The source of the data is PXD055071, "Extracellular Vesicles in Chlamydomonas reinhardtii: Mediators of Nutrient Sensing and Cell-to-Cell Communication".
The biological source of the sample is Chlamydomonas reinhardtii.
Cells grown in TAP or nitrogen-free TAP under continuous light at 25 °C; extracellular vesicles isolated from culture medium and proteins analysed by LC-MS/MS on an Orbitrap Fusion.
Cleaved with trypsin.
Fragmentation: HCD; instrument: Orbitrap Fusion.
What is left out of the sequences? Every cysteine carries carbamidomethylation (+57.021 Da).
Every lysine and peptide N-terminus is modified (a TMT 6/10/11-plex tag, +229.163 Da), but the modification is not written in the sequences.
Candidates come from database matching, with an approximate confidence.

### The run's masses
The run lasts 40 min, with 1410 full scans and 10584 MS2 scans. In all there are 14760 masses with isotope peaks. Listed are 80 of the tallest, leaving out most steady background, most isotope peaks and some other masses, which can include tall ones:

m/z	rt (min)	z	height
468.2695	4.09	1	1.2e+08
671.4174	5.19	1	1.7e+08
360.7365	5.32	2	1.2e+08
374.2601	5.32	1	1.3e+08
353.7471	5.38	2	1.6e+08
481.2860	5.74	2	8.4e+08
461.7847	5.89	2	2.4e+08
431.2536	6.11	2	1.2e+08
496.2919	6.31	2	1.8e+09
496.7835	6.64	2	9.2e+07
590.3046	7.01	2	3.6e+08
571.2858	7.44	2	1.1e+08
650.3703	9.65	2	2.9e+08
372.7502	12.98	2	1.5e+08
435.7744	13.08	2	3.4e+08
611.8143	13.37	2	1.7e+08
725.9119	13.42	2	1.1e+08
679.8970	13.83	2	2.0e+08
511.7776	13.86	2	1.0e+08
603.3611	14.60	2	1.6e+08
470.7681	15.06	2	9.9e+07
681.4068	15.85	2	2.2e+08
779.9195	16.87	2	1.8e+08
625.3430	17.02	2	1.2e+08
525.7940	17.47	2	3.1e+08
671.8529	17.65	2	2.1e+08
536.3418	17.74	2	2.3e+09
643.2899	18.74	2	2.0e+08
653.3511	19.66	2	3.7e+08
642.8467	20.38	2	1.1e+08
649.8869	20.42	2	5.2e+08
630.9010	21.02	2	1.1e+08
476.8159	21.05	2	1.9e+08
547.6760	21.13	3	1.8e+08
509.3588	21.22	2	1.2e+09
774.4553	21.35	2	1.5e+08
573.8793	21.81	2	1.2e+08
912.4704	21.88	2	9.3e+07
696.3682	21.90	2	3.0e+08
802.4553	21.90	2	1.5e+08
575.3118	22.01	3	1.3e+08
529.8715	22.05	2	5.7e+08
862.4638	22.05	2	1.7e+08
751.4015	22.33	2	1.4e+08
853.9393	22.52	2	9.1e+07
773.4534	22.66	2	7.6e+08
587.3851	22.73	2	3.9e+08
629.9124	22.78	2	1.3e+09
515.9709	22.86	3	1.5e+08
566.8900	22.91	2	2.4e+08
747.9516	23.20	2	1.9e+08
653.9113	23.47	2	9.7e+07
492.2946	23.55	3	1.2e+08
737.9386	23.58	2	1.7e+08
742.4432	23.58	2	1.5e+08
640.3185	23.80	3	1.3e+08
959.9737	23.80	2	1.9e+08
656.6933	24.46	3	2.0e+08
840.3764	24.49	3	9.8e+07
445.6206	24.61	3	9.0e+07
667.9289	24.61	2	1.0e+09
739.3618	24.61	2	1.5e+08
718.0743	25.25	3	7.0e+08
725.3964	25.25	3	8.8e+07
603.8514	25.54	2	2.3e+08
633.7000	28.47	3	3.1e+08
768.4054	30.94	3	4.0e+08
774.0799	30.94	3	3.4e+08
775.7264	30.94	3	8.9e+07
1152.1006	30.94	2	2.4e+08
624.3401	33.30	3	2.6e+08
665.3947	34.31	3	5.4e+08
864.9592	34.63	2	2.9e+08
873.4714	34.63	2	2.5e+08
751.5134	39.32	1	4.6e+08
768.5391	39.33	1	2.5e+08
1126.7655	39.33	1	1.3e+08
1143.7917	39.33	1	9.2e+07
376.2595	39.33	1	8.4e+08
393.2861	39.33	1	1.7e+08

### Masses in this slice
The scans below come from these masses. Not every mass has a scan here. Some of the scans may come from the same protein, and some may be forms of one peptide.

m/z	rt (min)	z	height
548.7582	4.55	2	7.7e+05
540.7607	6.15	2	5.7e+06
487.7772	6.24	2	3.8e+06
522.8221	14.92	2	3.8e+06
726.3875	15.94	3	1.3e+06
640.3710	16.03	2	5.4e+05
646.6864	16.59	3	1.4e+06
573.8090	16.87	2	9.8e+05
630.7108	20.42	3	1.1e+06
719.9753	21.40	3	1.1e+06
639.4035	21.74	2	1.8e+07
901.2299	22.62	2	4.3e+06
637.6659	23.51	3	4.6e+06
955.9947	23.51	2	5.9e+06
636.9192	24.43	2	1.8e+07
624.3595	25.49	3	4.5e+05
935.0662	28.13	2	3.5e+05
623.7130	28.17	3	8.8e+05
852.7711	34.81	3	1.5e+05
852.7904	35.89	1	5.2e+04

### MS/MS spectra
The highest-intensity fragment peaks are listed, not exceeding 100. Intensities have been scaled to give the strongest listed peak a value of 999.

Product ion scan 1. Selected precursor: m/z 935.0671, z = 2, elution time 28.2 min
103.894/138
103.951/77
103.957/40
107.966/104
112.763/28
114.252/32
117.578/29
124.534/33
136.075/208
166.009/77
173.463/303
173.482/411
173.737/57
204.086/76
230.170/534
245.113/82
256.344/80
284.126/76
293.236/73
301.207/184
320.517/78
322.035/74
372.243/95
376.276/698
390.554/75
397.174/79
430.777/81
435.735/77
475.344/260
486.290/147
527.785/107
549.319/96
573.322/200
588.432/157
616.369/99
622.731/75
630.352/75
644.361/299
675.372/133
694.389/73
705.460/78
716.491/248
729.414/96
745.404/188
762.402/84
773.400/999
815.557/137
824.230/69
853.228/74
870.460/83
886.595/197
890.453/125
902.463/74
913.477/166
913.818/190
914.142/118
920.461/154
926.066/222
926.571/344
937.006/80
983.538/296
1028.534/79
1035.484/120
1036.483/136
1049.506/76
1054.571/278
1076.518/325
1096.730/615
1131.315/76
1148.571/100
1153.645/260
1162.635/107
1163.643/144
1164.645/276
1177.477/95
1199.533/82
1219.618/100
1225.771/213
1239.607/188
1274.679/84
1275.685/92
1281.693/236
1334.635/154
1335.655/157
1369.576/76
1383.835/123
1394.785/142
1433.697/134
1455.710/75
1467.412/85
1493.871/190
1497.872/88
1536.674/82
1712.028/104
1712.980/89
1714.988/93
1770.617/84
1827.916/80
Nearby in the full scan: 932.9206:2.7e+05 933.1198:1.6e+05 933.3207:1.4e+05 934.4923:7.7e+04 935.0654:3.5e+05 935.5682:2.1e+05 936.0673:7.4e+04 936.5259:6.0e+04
Match: AANSAEPLAVQLVK (near certain)
From: Uncharacterized protein (CHLRE_09g392319v5, A8J064)
Fragment assignments:
230.17	tag ion
301.21	b1
372.24	b2
376.28	y1
475.34	y2
486.29	b3
573.32	b4
588.43	y3
644.36	b5
716.49	y4
745.40	a6
773.40	b6
815.56	y5
870.46	b7
886.60	y6
926.07	precursor-H2O++
926.57	precursor-H2O++ iso1
983.54	b8
1054.57	b9
1096.73	y8
1153.65	b10
1225.77	y9
1281.69	b11
1383.84	y11
1394.79	b12
1493.87	b13
1497.87	y12

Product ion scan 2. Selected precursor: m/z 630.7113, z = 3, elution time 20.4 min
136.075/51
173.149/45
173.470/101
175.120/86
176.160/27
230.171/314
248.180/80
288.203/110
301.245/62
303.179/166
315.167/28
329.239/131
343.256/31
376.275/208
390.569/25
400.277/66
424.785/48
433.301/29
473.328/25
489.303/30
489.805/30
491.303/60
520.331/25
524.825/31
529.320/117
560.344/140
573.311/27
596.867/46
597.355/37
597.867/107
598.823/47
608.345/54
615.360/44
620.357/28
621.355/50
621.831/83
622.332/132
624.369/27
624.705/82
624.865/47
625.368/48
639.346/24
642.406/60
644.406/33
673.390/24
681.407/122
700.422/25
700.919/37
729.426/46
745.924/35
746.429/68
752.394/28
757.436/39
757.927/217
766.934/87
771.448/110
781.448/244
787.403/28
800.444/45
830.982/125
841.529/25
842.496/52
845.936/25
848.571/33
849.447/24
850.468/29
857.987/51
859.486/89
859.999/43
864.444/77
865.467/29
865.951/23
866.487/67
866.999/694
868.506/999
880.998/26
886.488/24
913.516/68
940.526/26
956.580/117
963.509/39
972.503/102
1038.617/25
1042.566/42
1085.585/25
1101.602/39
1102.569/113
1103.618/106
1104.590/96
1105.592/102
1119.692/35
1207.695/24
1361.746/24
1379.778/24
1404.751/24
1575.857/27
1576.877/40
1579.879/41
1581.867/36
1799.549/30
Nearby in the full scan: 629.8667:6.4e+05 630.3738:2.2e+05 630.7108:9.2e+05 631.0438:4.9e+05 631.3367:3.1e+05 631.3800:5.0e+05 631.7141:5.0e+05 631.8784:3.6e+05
Match: VAEIEAAEKDK (near certain)
From: CCT-beta (CHLRE_09g416750v5, A0A2K3DG23)
Fragment assignments:
230.17	tag ion
301.25	a1
329.24	b1
376.28	y1
400.28	b2
424.79	y3++
489.30	y4++
489.81	y4++ iso1
491.30	y2
524.83	y5++
529.32	b3
560.34	y6++
624.71	precursor-H2O+++
624.87	y7++
625.37	y7++ iso1
642.41	b4
681.41	y8++
700.42	b9++
700.92	b9++ iso1
745.92	y9++
757.93	b10++
771.45	b5
781.45	y10++
848.57	y3
913.52	b7
1042.57	b8
1119.69	y6

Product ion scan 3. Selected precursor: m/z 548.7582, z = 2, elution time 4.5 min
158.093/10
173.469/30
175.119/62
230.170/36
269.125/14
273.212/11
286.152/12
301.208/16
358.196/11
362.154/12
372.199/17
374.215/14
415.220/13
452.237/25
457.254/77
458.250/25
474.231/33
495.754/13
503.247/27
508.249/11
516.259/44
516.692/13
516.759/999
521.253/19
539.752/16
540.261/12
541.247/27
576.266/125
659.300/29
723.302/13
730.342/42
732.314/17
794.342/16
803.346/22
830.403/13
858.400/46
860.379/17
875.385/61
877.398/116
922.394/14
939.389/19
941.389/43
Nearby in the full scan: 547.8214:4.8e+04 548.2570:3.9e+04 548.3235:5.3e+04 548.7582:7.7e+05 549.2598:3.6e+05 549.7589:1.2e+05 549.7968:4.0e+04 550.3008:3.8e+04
Match: ACDM(+15.99)AQR (very likely)
From: Uncharacterized protein (CHLRE_09g392319v5, A8J064)
Fragment assignments:
158.09	y1-NH3
175.12	y1
230.17	tag ion
273.21	a1
286.15	y2-NH3
301.21	b1
374.22	y3
457.25	y4-CH4SO
516.76	precursor-CH4SO++
521.25	y4
539.75	precursor-H2O++
576.27	b3
659.30	b4-CH4SO
723.30	b4
730.34	b5-CH4SO
732.31	y6-CH4SO
794.34	b5
858.40	b6-CH4SO
922.39	b6

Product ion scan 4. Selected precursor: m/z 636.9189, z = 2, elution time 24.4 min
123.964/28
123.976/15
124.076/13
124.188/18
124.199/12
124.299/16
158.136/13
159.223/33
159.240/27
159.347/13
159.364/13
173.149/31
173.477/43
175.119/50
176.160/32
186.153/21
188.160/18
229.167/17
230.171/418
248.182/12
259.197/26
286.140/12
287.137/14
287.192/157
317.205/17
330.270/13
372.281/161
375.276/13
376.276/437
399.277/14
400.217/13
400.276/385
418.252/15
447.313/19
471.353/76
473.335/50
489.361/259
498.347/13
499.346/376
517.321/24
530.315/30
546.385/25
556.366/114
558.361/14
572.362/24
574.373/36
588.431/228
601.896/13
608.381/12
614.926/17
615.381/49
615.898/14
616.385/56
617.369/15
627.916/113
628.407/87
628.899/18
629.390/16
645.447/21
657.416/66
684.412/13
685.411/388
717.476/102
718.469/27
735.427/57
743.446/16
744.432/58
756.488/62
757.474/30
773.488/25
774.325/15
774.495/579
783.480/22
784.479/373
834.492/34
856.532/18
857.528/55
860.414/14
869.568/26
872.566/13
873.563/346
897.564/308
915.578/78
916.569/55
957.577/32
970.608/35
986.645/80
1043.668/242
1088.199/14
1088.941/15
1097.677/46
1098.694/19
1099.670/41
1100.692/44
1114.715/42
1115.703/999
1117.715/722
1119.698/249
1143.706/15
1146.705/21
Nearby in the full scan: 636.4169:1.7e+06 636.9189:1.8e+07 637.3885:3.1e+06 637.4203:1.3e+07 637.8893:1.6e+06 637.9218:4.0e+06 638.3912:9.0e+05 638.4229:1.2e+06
Match: GLVGEVIK (near certain)
From: Nucleoside diphosphate kinase (CHLRE_16g650550v5, A8J9H8)
Fragment assignments:
230.17	tag ion
259.20	a1
286.14	int(VGE)
287.19	b1
372.28	a2
376.28	y1
400.28	b2
471.35	a3
489.36	y2
499.35	b3
556.37	b4
588.43	y3
627.92	precursor-H2O++
628.41	precursor-NH3++
657.42	a5
685.41	b5
717.48	y4
756.49	y5-H2O
757.47	y5-NH3
774.50	y5
784.48	b6
856.53	y6-NH3
869.57	a7
873.56	y6
897.56	b7
986.65	y7

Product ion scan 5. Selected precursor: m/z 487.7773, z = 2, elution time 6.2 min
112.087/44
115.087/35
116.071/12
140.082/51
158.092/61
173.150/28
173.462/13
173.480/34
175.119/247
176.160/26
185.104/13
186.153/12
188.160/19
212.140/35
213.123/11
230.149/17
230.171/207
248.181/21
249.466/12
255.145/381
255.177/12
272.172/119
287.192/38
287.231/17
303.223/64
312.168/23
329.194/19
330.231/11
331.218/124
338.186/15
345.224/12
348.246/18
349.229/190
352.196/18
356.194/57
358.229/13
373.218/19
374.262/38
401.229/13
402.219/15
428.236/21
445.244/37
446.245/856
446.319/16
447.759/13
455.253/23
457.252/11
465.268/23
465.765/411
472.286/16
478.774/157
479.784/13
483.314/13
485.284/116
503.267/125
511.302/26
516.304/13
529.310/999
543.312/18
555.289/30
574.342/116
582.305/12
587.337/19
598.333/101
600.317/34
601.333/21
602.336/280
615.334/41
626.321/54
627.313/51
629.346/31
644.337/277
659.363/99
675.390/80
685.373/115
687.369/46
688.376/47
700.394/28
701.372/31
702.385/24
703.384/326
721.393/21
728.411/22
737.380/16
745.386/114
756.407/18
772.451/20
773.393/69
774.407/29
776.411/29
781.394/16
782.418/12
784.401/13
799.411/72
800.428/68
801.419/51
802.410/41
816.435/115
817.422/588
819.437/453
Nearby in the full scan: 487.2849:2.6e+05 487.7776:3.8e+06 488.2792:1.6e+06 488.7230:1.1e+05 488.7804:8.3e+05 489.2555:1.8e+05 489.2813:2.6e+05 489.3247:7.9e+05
Match: TN(+0.98)GVTPR (near certain)
From: Alpha-1,4 glucan phosphorylase (PHOA, Q2VA40)
Fragment assignments:
112.09	immonium R-NH3
158.09	y1-NH3
175.12	y1
230.17	tag ion
255.15	y2-NH3
272.17	y2
303.22	a1
331.22	b1
356.19	y3-NH3
373.22	y3
428.24	b2-H2O
446.25	b2
472.29	y4
478.77	precursor-H2O++
503.27	b3
511.30	y5-H2O
529.31	y5
574.34	a4
602.34	b4
626.32	y6-H2O
627.31	y6-NH3
644.34	y6
675.39	a5
685.37	b5-H2O
703.38	b5
782.42	b6-H2O

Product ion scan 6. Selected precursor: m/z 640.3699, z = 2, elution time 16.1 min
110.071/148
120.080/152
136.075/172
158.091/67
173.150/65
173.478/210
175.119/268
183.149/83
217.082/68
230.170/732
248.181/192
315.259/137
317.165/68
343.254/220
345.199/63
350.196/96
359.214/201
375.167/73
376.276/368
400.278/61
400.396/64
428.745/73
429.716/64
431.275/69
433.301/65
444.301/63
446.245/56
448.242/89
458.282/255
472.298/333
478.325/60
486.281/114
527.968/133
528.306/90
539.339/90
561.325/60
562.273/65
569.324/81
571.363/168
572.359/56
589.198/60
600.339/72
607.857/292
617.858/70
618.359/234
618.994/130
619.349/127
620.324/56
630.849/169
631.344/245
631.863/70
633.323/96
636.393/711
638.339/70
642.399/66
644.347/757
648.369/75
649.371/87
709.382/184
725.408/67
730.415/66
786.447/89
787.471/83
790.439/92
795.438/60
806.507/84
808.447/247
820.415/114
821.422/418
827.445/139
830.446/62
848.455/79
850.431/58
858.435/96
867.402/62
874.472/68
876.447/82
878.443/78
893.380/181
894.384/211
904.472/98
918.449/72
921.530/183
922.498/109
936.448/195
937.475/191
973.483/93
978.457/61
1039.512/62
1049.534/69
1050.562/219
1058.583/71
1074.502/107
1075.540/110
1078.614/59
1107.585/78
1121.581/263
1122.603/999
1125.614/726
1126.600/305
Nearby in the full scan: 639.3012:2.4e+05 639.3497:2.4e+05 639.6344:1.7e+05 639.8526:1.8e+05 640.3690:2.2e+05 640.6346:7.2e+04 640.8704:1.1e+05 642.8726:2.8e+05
Match: IEGDPYK (very likely)
From: Uncharacterized protein (CHLRE_16g656250v5, A8J8G5)
Fragment assignments:
136.08	immonium Y
230.17	tag ion
315.26	a1
343.25	b1
376.28	y1
444.30	a2
472.30	b2
539.34	y2
631.86	precursor-NH3++
636.39	y3
644.35	b4
790.44	y5-H2O
808.45	y5
904.47	b6
937.48	y6

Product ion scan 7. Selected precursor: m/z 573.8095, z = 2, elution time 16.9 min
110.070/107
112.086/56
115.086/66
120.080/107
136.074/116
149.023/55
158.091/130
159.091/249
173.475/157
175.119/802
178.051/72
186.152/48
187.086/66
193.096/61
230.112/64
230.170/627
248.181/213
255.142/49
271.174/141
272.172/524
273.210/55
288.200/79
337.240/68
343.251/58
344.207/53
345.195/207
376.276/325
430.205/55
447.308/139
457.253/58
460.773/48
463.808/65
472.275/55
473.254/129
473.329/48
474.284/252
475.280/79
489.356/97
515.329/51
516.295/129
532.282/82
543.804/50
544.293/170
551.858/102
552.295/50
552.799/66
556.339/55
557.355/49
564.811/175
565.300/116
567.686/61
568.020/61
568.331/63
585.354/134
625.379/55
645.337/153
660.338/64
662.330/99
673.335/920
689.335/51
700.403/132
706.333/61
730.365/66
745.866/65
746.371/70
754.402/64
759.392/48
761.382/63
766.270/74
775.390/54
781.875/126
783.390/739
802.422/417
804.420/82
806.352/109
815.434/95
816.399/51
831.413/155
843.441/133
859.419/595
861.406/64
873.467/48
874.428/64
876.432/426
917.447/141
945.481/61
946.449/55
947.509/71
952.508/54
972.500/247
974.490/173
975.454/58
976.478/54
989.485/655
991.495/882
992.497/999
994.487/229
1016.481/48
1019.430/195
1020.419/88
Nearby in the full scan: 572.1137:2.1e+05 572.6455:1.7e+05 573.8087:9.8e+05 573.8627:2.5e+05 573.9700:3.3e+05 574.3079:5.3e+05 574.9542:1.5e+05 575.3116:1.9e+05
Match: DQAEWLR (near certain)
From: Alpha-1,4 glucan phosphorylase (PHOA, Q2VA40)
Fragment assignments:
112.09	immonium R-NH3
158.09	y1-NH3
159.09	immonium W
175.12	y1
230.17	tag ion
271.17	y2-NH3
288.20	y2
345.20	b1
457.25	y3-NH3
473.25	b2
474.28	y3
516.30	a3
544.29	b3
565.30	precursor-NH3++
645.34	a4
673.34	b4
802.42	y6
859.42	b5
972.50	b6

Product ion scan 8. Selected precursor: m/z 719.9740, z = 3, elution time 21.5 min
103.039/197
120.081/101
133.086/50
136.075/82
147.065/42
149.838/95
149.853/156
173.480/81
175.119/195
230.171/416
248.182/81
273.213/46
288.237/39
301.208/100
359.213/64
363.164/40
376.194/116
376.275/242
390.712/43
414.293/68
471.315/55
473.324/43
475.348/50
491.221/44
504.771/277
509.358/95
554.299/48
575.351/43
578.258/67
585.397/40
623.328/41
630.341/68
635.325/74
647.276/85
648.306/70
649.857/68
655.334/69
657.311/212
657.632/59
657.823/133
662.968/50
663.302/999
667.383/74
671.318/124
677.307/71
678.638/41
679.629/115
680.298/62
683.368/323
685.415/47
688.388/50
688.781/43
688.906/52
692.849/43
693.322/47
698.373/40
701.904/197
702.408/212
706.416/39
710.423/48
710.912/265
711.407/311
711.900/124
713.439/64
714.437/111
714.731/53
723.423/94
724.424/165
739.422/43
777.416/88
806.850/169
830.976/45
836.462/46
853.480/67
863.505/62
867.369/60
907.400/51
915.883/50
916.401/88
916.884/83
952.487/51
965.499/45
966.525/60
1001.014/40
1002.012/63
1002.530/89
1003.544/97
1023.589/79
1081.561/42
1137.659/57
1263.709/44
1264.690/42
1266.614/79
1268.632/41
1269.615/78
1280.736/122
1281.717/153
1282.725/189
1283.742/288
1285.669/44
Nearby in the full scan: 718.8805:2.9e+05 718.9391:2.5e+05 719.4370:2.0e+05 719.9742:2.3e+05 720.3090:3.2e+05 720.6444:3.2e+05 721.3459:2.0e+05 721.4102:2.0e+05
Match: not identified

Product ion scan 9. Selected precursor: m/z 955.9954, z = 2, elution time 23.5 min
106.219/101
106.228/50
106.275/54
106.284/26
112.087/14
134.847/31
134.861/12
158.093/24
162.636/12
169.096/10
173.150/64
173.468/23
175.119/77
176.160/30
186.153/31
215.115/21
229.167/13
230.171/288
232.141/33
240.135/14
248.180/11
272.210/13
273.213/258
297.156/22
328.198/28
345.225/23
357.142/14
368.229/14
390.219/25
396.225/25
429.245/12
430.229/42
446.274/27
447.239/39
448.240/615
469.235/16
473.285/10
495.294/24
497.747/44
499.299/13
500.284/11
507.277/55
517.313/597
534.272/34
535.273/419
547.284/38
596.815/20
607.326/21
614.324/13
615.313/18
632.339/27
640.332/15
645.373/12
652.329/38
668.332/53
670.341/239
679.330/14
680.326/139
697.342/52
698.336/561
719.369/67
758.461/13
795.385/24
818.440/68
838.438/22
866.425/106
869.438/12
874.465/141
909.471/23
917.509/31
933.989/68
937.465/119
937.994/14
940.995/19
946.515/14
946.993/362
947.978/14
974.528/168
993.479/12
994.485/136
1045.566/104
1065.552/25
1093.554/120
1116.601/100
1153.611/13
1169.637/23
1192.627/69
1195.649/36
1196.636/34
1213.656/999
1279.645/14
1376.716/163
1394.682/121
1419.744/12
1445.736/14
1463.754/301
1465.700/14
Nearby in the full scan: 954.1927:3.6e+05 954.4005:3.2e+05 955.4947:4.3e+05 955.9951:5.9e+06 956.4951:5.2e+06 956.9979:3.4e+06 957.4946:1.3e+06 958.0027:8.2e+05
Match: W(+31.99)SYPAAGVVSDATLGR (very likely)
From: Flagellar associated protein (CHLRE_12g544450v5, A0A2K3D6N5)
Fragment assignments:
112.09	immonium R-NH3
158.09	y1-NH3
169.10	int(PA)
175.12	y1
215.12	y2-NH3
230.17	tag ion
232.14	y2
240.14	int(PAA)
297.16	int(PAAG)
328.20	y3-NH3
345.23	y3
396.23	int(PAAGV)
429.25	y4-NH3
446.27	y4
448.24	b1
495.29	int(PAAGVV)
499.30	y5-H2O
500.28	y5-NH3
507.28	a2
517.31	y5
535.27	b2
607.33	y13++
614.32	y6-H2O
615.31	y6-NH3
632.34	y6
670.34	a3
680.33	b3-H2O
698.34	b3
719.37	y7
795.39	b4
818.44	y8
866.43	b5
909.47	a6
917.51	y9
937.47	b6
946.99	precursor-H2O++
974.53	y10
994.49	b7
1045.57	y11
1065.55	a8
1093.55	b8
1116.60	y12
1192.63	b9
1195.65	y13-H2O
1196.64	y13-NH3
1213.66	y13
1279.65	b10
1376.72	y14
1394.68	b11
1445.74	y15-H2O
1463.75	y15

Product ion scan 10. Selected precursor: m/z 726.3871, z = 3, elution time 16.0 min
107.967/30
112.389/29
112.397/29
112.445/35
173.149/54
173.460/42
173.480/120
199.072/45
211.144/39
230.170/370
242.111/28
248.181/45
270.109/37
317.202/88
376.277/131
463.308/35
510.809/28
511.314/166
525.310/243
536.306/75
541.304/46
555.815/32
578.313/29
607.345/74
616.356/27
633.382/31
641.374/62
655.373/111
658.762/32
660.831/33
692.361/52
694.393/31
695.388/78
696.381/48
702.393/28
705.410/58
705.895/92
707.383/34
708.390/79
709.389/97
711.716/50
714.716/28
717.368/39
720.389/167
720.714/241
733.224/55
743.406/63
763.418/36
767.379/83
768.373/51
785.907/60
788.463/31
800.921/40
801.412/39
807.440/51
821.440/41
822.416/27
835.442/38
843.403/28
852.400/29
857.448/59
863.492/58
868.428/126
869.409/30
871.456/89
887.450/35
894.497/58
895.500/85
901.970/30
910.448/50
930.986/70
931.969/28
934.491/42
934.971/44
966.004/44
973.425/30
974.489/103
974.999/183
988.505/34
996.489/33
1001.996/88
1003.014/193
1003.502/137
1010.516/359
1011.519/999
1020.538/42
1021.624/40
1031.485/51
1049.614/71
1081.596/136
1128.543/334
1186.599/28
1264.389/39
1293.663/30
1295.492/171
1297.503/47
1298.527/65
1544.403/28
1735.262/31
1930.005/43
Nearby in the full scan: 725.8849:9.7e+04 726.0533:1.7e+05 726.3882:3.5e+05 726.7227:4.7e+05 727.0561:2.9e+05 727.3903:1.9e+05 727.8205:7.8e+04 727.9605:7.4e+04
Match: SFNNKPYTCACK (near certain)
From: Uncharacterized protein (CHLRE_09g392319v5, A8J064)
Fragment assignments:
230.17	tag ion
317.20	b1
376.28	y1
525.31	b5++
536.31	y2
578.31	b3
607.35	y3
655.37	b7++
692.36	b4
705.90	b8++
720.39	precursor-H2O+++
720.71	precursor-NH3+++
743.41	y8++
767.38	y4
785.91	b9++
821.44	b10++
857.45	y10++
868.43	y5
930.99	y11++
1021.62	a5
1031.49	y6
1049.61	b5
1128.54	y7

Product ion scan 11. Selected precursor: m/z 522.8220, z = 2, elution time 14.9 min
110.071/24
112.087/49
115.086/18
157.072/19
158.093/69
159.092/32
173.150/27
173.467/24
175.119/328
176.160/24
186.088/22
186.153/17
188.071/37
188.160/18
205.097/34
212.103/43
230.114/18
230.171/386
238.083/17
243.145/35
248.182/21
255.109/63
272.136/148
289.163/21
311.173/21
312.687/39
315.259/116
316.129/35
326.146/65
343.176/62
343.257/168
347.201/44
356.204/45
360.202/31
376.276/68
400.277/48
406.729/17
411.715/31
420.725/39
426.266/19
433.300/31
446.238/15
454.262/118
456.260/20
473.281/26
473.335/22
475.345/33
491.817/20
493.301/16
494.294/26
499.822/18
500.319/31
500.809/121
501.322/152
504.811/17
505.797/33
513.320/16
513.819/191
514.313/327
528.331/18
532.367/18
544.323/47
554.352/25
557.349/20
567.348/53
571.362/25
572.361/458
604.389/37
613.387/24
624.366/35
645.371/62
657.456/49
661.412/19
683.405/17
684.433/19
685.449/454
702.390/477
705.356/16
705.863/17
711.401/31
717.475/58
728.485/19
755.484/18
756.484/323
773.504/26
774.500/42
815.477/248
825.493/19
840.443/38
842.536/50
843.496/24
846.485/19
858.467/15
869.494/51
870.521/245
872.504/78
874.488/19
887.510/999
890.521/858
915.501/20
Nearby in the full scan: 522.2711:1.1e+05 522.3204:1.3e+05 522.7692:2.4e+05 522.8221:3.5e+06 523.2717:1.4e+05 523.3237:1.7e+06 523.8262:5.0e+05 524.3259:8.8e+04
Match: LGTALANR (near certain)
From: amidophosphoribosyltransferase (CHLRE_05g234638v5, A0A2K3DSL4)
Fragment assignments:
112.09	immonium R-NH3
158.09	y1-NH3
175.12	y1
186.09	int(AN)
212.10	int(GTA-H2O)
230.11	int(GTA)
230.17	tag ion
272.14	y2-NH3
289.16	y2
315.26	a1
343.18	y3-NH3
343.26	b1
360.20	y3
400.28	b2
456.26	y4-NH3
473.28	y4
473.34	a3
501.32	b3
513.82	precursor-H2O++
514.31	precursor-NH3++
544.32	y5
554.35	b4-H2O
572.36	b4
645.37	y6
657.46	a5
685.45	b5
702.39	y7
728.49	a6
756.48	b6
842.54	a7
870.52	b7

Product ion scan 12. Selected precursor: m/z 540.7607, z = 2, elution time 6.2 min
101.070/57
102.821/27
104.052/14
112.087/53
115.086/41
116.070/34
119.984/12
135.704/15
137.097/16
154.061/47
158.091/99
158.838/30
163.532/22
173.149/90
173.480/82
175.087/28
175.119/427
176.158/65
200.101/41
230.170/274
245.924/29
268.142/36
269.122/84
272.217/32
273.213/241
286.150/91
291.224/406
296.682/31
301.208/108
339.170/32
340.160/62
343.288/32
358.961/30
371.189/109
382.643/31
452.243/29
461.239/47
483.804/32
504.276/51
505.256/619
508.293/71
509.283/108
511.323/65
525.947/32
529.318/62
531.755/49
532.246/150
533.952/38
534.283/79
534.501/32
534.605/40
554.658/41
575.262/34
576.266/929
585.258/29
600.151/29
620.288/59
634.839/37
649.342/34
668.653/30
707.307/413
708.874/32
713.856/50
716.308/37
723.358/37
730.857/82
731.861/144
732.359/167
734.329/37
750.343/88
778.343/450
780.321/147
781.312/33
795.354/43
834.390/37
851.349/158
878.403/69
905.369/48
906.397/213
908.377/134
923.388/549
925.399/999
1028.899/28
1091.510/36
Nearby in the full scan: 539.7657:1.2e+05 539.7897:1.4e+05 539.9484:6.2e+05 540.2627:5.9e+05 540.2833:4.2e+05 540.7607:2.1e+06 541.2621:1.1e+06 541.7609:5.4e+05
Compared with scan 3, the neutral mass is about 15.99 Da lighter. The peaks in common include that scan's b1, b3 and y1. Moved by the same mass: that scan's b4 to 707.31, b5 to 778.34, b6 to 906.40, y4 to 505.26.
Match: ACDMAQR (near certain)
From: Uncharacterized protein (CHLRE_09g392319v5, A8J064)
Fragment assignments:
101.07	immonium Q
104.05	immonium M
112.09	immonium R-NH3
158.09	y1-NH3
175.12	y1
200.10	int(AQ)
230.17	tag ion
273.21	a1
286.15	y2-NH3
301.21	b1
461.24	b2
505.26	y4
531.76	precursor-H2O++
532.25	precursor-NH3++
576.27	b3
620.29	y5
707.31	b4
778.34	b5
780.32	y6
878.40	a6
906.40	b6

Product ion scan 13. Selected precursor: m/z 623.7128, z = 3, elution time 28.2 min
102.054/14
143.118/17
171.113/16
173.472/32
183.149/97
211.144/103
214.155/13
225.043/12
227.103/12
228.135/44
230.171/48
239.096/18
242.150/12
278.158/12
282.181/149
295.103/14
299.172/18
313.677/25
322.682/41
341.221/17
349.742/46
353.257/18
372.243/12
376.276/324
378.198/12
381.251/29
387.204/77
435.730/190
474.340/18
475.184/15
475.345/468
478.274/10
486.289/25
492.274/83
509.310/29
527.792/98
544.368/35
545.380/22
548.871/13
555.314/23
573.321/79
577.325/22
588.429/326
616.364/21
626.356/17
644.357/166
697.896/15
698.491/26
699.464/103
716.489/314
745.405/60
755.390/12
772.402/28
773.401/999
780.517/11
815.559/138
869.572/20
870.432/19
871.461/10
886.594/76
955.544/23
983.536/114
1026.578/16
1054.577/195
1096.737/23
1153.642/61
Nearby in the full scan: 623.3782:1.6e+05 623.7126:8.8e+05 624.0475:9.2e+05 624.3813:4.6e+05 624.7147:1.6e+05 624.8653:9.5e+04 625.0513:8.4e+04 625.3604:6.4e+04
Same neutral mass as scan 1, at another charge and at about the same time. Recurring here: that scan's b10, y1, y2, y3, y4, y5, y6 and y8.
Match: AANSAEPLAVQLVK (near certain)
From: Uncharacterized protein (CHLRE_09g392319v5, A8J064)
Fragment assignments:
102.05	immonium E
143.12	int(AV-CO)
171.11	int(AV)
183.15	int(PL-CO)
211.14	int(PL)
214.16	int(QL-CO)
227.10	int(EP)
228.14	int(VQ)
230.17	tag ion
242.15	int(QL)
282.18	int(PLA)
299.17	int(AVQ)
341.22	int(VQL)
372.24	b2
376.28	y1
381.25	int(PLAV)
475.35	y2
486.29	b3
509.31	int(PLAVQ)
548.87	y8++
555.31	b4-H2O
573.32	b4
588.43	y3
616.36	a5
644.36	b5
699.46	y4-NH3
716.49	y4
745.41	a6
755.39	b6-H2O
773.40	b6
815.56	y5
869.57	y6-NH3
886.59	y6
955.54	a8
983.54	b8
1026.58	a9
1054.58	b9
1096.74	y8
1153.64	b10

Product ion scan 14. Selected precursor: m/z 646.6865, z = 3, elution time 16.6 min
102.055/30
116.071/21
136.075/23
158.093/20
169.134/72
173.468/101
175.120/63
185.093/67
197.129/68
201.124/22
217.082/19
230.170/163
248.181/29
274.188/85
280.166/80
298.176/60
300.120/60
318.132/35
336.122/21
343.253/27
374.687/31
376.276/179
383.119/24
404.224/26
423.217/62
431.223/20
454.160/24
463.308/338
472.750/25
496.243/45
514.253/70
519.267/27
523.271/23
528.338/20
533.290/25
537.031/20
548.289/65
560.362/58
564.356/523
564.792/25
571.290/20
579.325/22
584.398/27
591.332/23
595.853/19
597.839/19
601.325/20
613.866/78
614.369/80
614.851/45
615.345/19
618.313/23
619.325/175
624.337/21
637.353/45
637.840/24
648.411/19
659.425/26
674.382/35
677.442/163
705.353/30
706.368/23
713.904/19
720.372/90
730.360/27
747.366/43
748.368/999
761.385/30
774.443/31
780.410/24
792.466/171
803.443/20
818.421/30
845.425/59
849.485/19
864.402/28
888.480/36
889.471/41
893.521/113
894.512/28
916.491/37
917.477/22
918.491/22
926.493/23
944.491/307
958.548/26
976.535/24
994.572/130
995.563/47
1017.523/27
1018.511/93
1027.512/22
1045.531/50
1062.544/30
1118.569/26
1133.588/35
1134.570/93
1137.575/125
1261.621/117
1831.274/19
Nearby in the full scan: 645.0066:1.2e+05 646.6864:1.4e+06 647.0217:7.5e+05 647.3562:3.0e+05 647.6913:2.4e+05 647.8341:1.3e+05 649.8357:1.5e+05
Match: SSGSAEPVTTDITSK (near certain)
From: Alpha-1,4 glucan phosphorylase (PHOA, Q2VA40)
Fragment assignments:
102.06	immonium E
169.13	int(PV-CO)
197.13	int(PV)
201.12	int(VT)
217.08	int(TD)
230.17	tag ion
280.17	int(PVT-H2O)
298.18	int(PVT)
300.12	int(TTD-H2O)
318.13	int(TTD)
376.28	y1
463.31	y2
514.25	int(PVTTD)
548.29	b4
564.36	y3
591.33	a5
595.85	y9++
601.33	b5-H2O
619.33	b5
659.43	y4-H2O
677.44	y4
720.37	a6
730.36	b6-H2O
748.37	b6
792.47	y5
845.43	b7
893.52	y6
916.49	a8
926.49	b8-H2O
944.49	b8
994.57	y7
1045.53	b9
1261.62	b11

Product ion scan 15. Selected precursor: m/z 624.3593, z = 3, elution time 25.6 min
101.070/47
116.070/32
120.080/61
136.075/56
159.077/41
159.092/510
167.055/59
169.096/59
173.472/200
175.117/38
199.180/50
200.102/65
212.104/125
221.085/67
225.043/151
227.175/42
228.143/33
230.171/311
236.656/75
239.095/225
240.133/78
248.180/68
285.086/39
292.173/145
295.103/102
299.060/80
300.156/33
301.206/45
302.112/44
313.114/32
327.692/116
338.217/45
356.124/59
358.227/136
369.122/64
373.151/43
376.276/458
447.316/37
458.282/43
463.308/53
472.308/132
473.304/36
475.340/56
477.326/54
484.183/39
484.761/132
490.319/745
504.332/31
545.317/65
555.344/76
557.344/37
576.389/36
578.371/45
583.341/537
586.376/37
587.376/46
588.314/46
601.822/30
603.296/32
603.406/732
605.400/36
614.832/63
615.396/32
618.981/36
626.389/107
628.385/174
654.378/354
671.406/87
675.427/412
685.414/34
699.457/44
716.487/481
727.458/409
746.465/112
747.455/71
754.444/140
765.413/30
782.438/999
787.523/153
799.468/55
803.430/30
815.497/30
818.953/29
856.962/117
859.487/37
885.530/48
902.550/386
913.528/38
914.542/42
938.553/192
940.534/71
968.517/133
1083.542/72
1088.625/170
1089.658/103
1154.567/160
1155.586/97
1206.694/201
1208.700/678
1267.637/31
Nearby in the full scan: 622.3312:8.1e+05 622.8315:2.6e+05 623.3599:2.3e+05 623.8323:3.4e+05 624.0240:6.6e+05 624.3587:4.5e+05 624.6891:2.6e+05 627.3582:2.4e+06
Match: AGPQEQWGALLNK selected as M+1 (near certain)
From: Flagellar associated protein (CHLRE_12g544450v5, A0A2K3D6N5)
Fragment assignments:
101.07	immonium Q
159.09	immonium W
230.17	tag ion
301.21	b1
358.23	b2
376.28	y1
472.31	y2-H2O
490.32	y2
555.34	a4
583.34	b4
586.38	y3-NH3
587.38	y3-NH3 iso1
603.41	y3
699.46	y4-NH3
716.49	y4
787.52	y5
1083.54	b8
1154.57	b9

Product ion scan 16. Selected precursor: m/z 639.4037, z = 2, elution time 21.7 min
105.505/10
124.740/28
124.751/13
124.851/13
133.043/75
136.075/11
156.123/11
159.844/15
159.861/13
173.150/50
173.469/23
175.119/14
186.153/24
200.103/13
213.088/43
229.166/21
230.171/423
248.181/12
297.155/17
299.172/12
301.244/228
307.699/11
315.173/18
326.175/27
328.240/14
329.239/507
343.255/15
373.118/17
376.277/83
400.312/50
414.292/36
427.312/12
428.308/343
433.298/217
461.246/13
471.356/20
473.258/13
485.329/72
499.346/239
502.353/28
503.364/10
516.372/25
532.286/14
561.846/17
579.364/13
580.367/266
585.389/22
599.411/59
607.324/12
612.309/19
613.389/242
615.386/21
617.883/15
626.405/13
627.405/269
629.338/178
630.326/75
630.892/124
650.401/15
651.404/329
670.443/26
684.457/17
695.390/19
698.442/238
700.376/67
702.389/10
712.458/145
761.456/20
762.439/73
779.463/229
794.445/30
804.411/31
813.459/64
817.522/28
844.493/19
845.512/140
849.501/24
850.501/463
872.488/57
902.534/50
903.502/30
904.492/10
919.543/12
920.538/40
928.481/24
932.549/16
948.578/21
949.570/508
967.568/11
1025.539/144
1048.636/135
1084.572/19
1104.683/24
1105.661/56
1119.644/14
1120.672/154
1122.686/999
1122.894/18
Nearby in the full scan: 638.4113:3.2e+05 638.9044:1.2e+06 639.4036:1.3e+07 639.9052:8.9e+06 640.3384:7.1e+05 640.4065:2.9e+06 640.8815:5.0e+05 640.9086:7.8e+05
Match: VVAQAFGK (near certain)
From: Flagellar associated protein (CHLRE_12g544450v5, A0A2K3D6N5)
Fragment assignments:
200.10	int(AQ)
230.17	tag ion
299.17	int(VAQ)
301.24	a1
329.24	b1
376.28	y1
400.31	a2
428.31	b2
433.30	y2
471.36	a3
499.35	b3
580.37	y3
599.41	a4
627.41	b4
630.89	precursor-NH3++
651.40	y4
670.44	a5
698.44	b5
762.44	y5-NH3
779.46	y5
845.51	b6
850.50	y6
902.53	b7
932.55	y7-NH3
949.57	y7

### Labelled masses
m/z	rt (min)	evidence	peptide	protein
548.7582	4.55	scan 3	ACDM(+15.99)AQR	Uncharacterized protein (A8J064)
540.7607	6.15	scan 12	ACDMAQR	Uncharacterized protein (A8J064)
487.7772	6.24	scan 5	TN(+0.98)GVTPR	PHOA
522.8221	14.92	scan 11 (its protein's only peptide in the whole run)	LGTALANR	amidophosphoribosyltransferase (A0A2K3DSL4) (rests on one peptide)
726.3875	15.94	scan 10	SFNNKPYTCACK	Uncharacterized protein (A8J064)
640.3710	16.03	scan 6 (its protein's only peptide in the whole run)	IEGDPYK	Uncharacterized protein (A8J8G5) (rests on one peptide)
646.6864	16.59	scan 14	SSGSAEPVTTDITSK	PHOA
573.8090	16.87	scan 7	DQAEWLR	PHOA
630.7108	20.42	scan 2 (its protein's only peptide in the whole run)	VAEIEAAEKDK	CCT-beta (A0A2K3DG23) (rests on one peptide)
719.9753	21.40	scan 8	unassigned	-
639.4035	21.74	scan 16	VVAQAFGK	Flagellar associated protein (A0A2K3D6N5)
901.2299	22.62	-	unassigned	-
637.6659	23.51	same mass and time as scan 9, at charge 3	W(+31.99)SYPAAGVVSDATLGR	Flagellar associated protein (A0A2K3D6N5)
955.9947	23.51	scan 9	W(+31.99)SYPAAGVVSDATLGR	Flagellar associated protein (A0A2K3D6N5)
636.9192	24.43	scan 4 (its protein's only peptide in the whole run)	GLVGEVIK	Nucleoside diphosphate kinase (A8J9H8) (rests on one peptide)
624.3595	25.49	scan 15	AGPQEQWGALLNK selected as M+1	Flagellar associated protein (A0A2K3D6N5)
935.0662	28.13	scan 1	AANSAEPLAVQLVK	Uncharacterized protein (A8J064)
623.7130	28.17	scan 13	AANSAEPLAVQLVK	Uncharacterized protein (A8J064)
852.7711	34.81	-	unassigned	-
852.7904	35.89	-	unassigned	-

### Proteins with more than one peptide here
- Scans 1, 3, 10, 12 and 13: 3 peptides of Uncharacterized protein (CHLRE_09g392319v5, A8J064). These scans cover residues 220-233, 391-397 and 940-951 of its 951 residues.
- Scans 5, 7 and 14: 3 peptides of Alpha-1,4 glucan phosphorylase (PHOA, Q2VA40). These scans cover residues 50-64, 518-524 and 831-837 of its 872 residues.
- Scans 9, 15 and 16: 3 peptides of Flagellar associated protein (CHLRE_12g544450v5, A0A2K3D6N5). These scans cover residues 196-203, 219-231 and 670-685 of its 784 residues.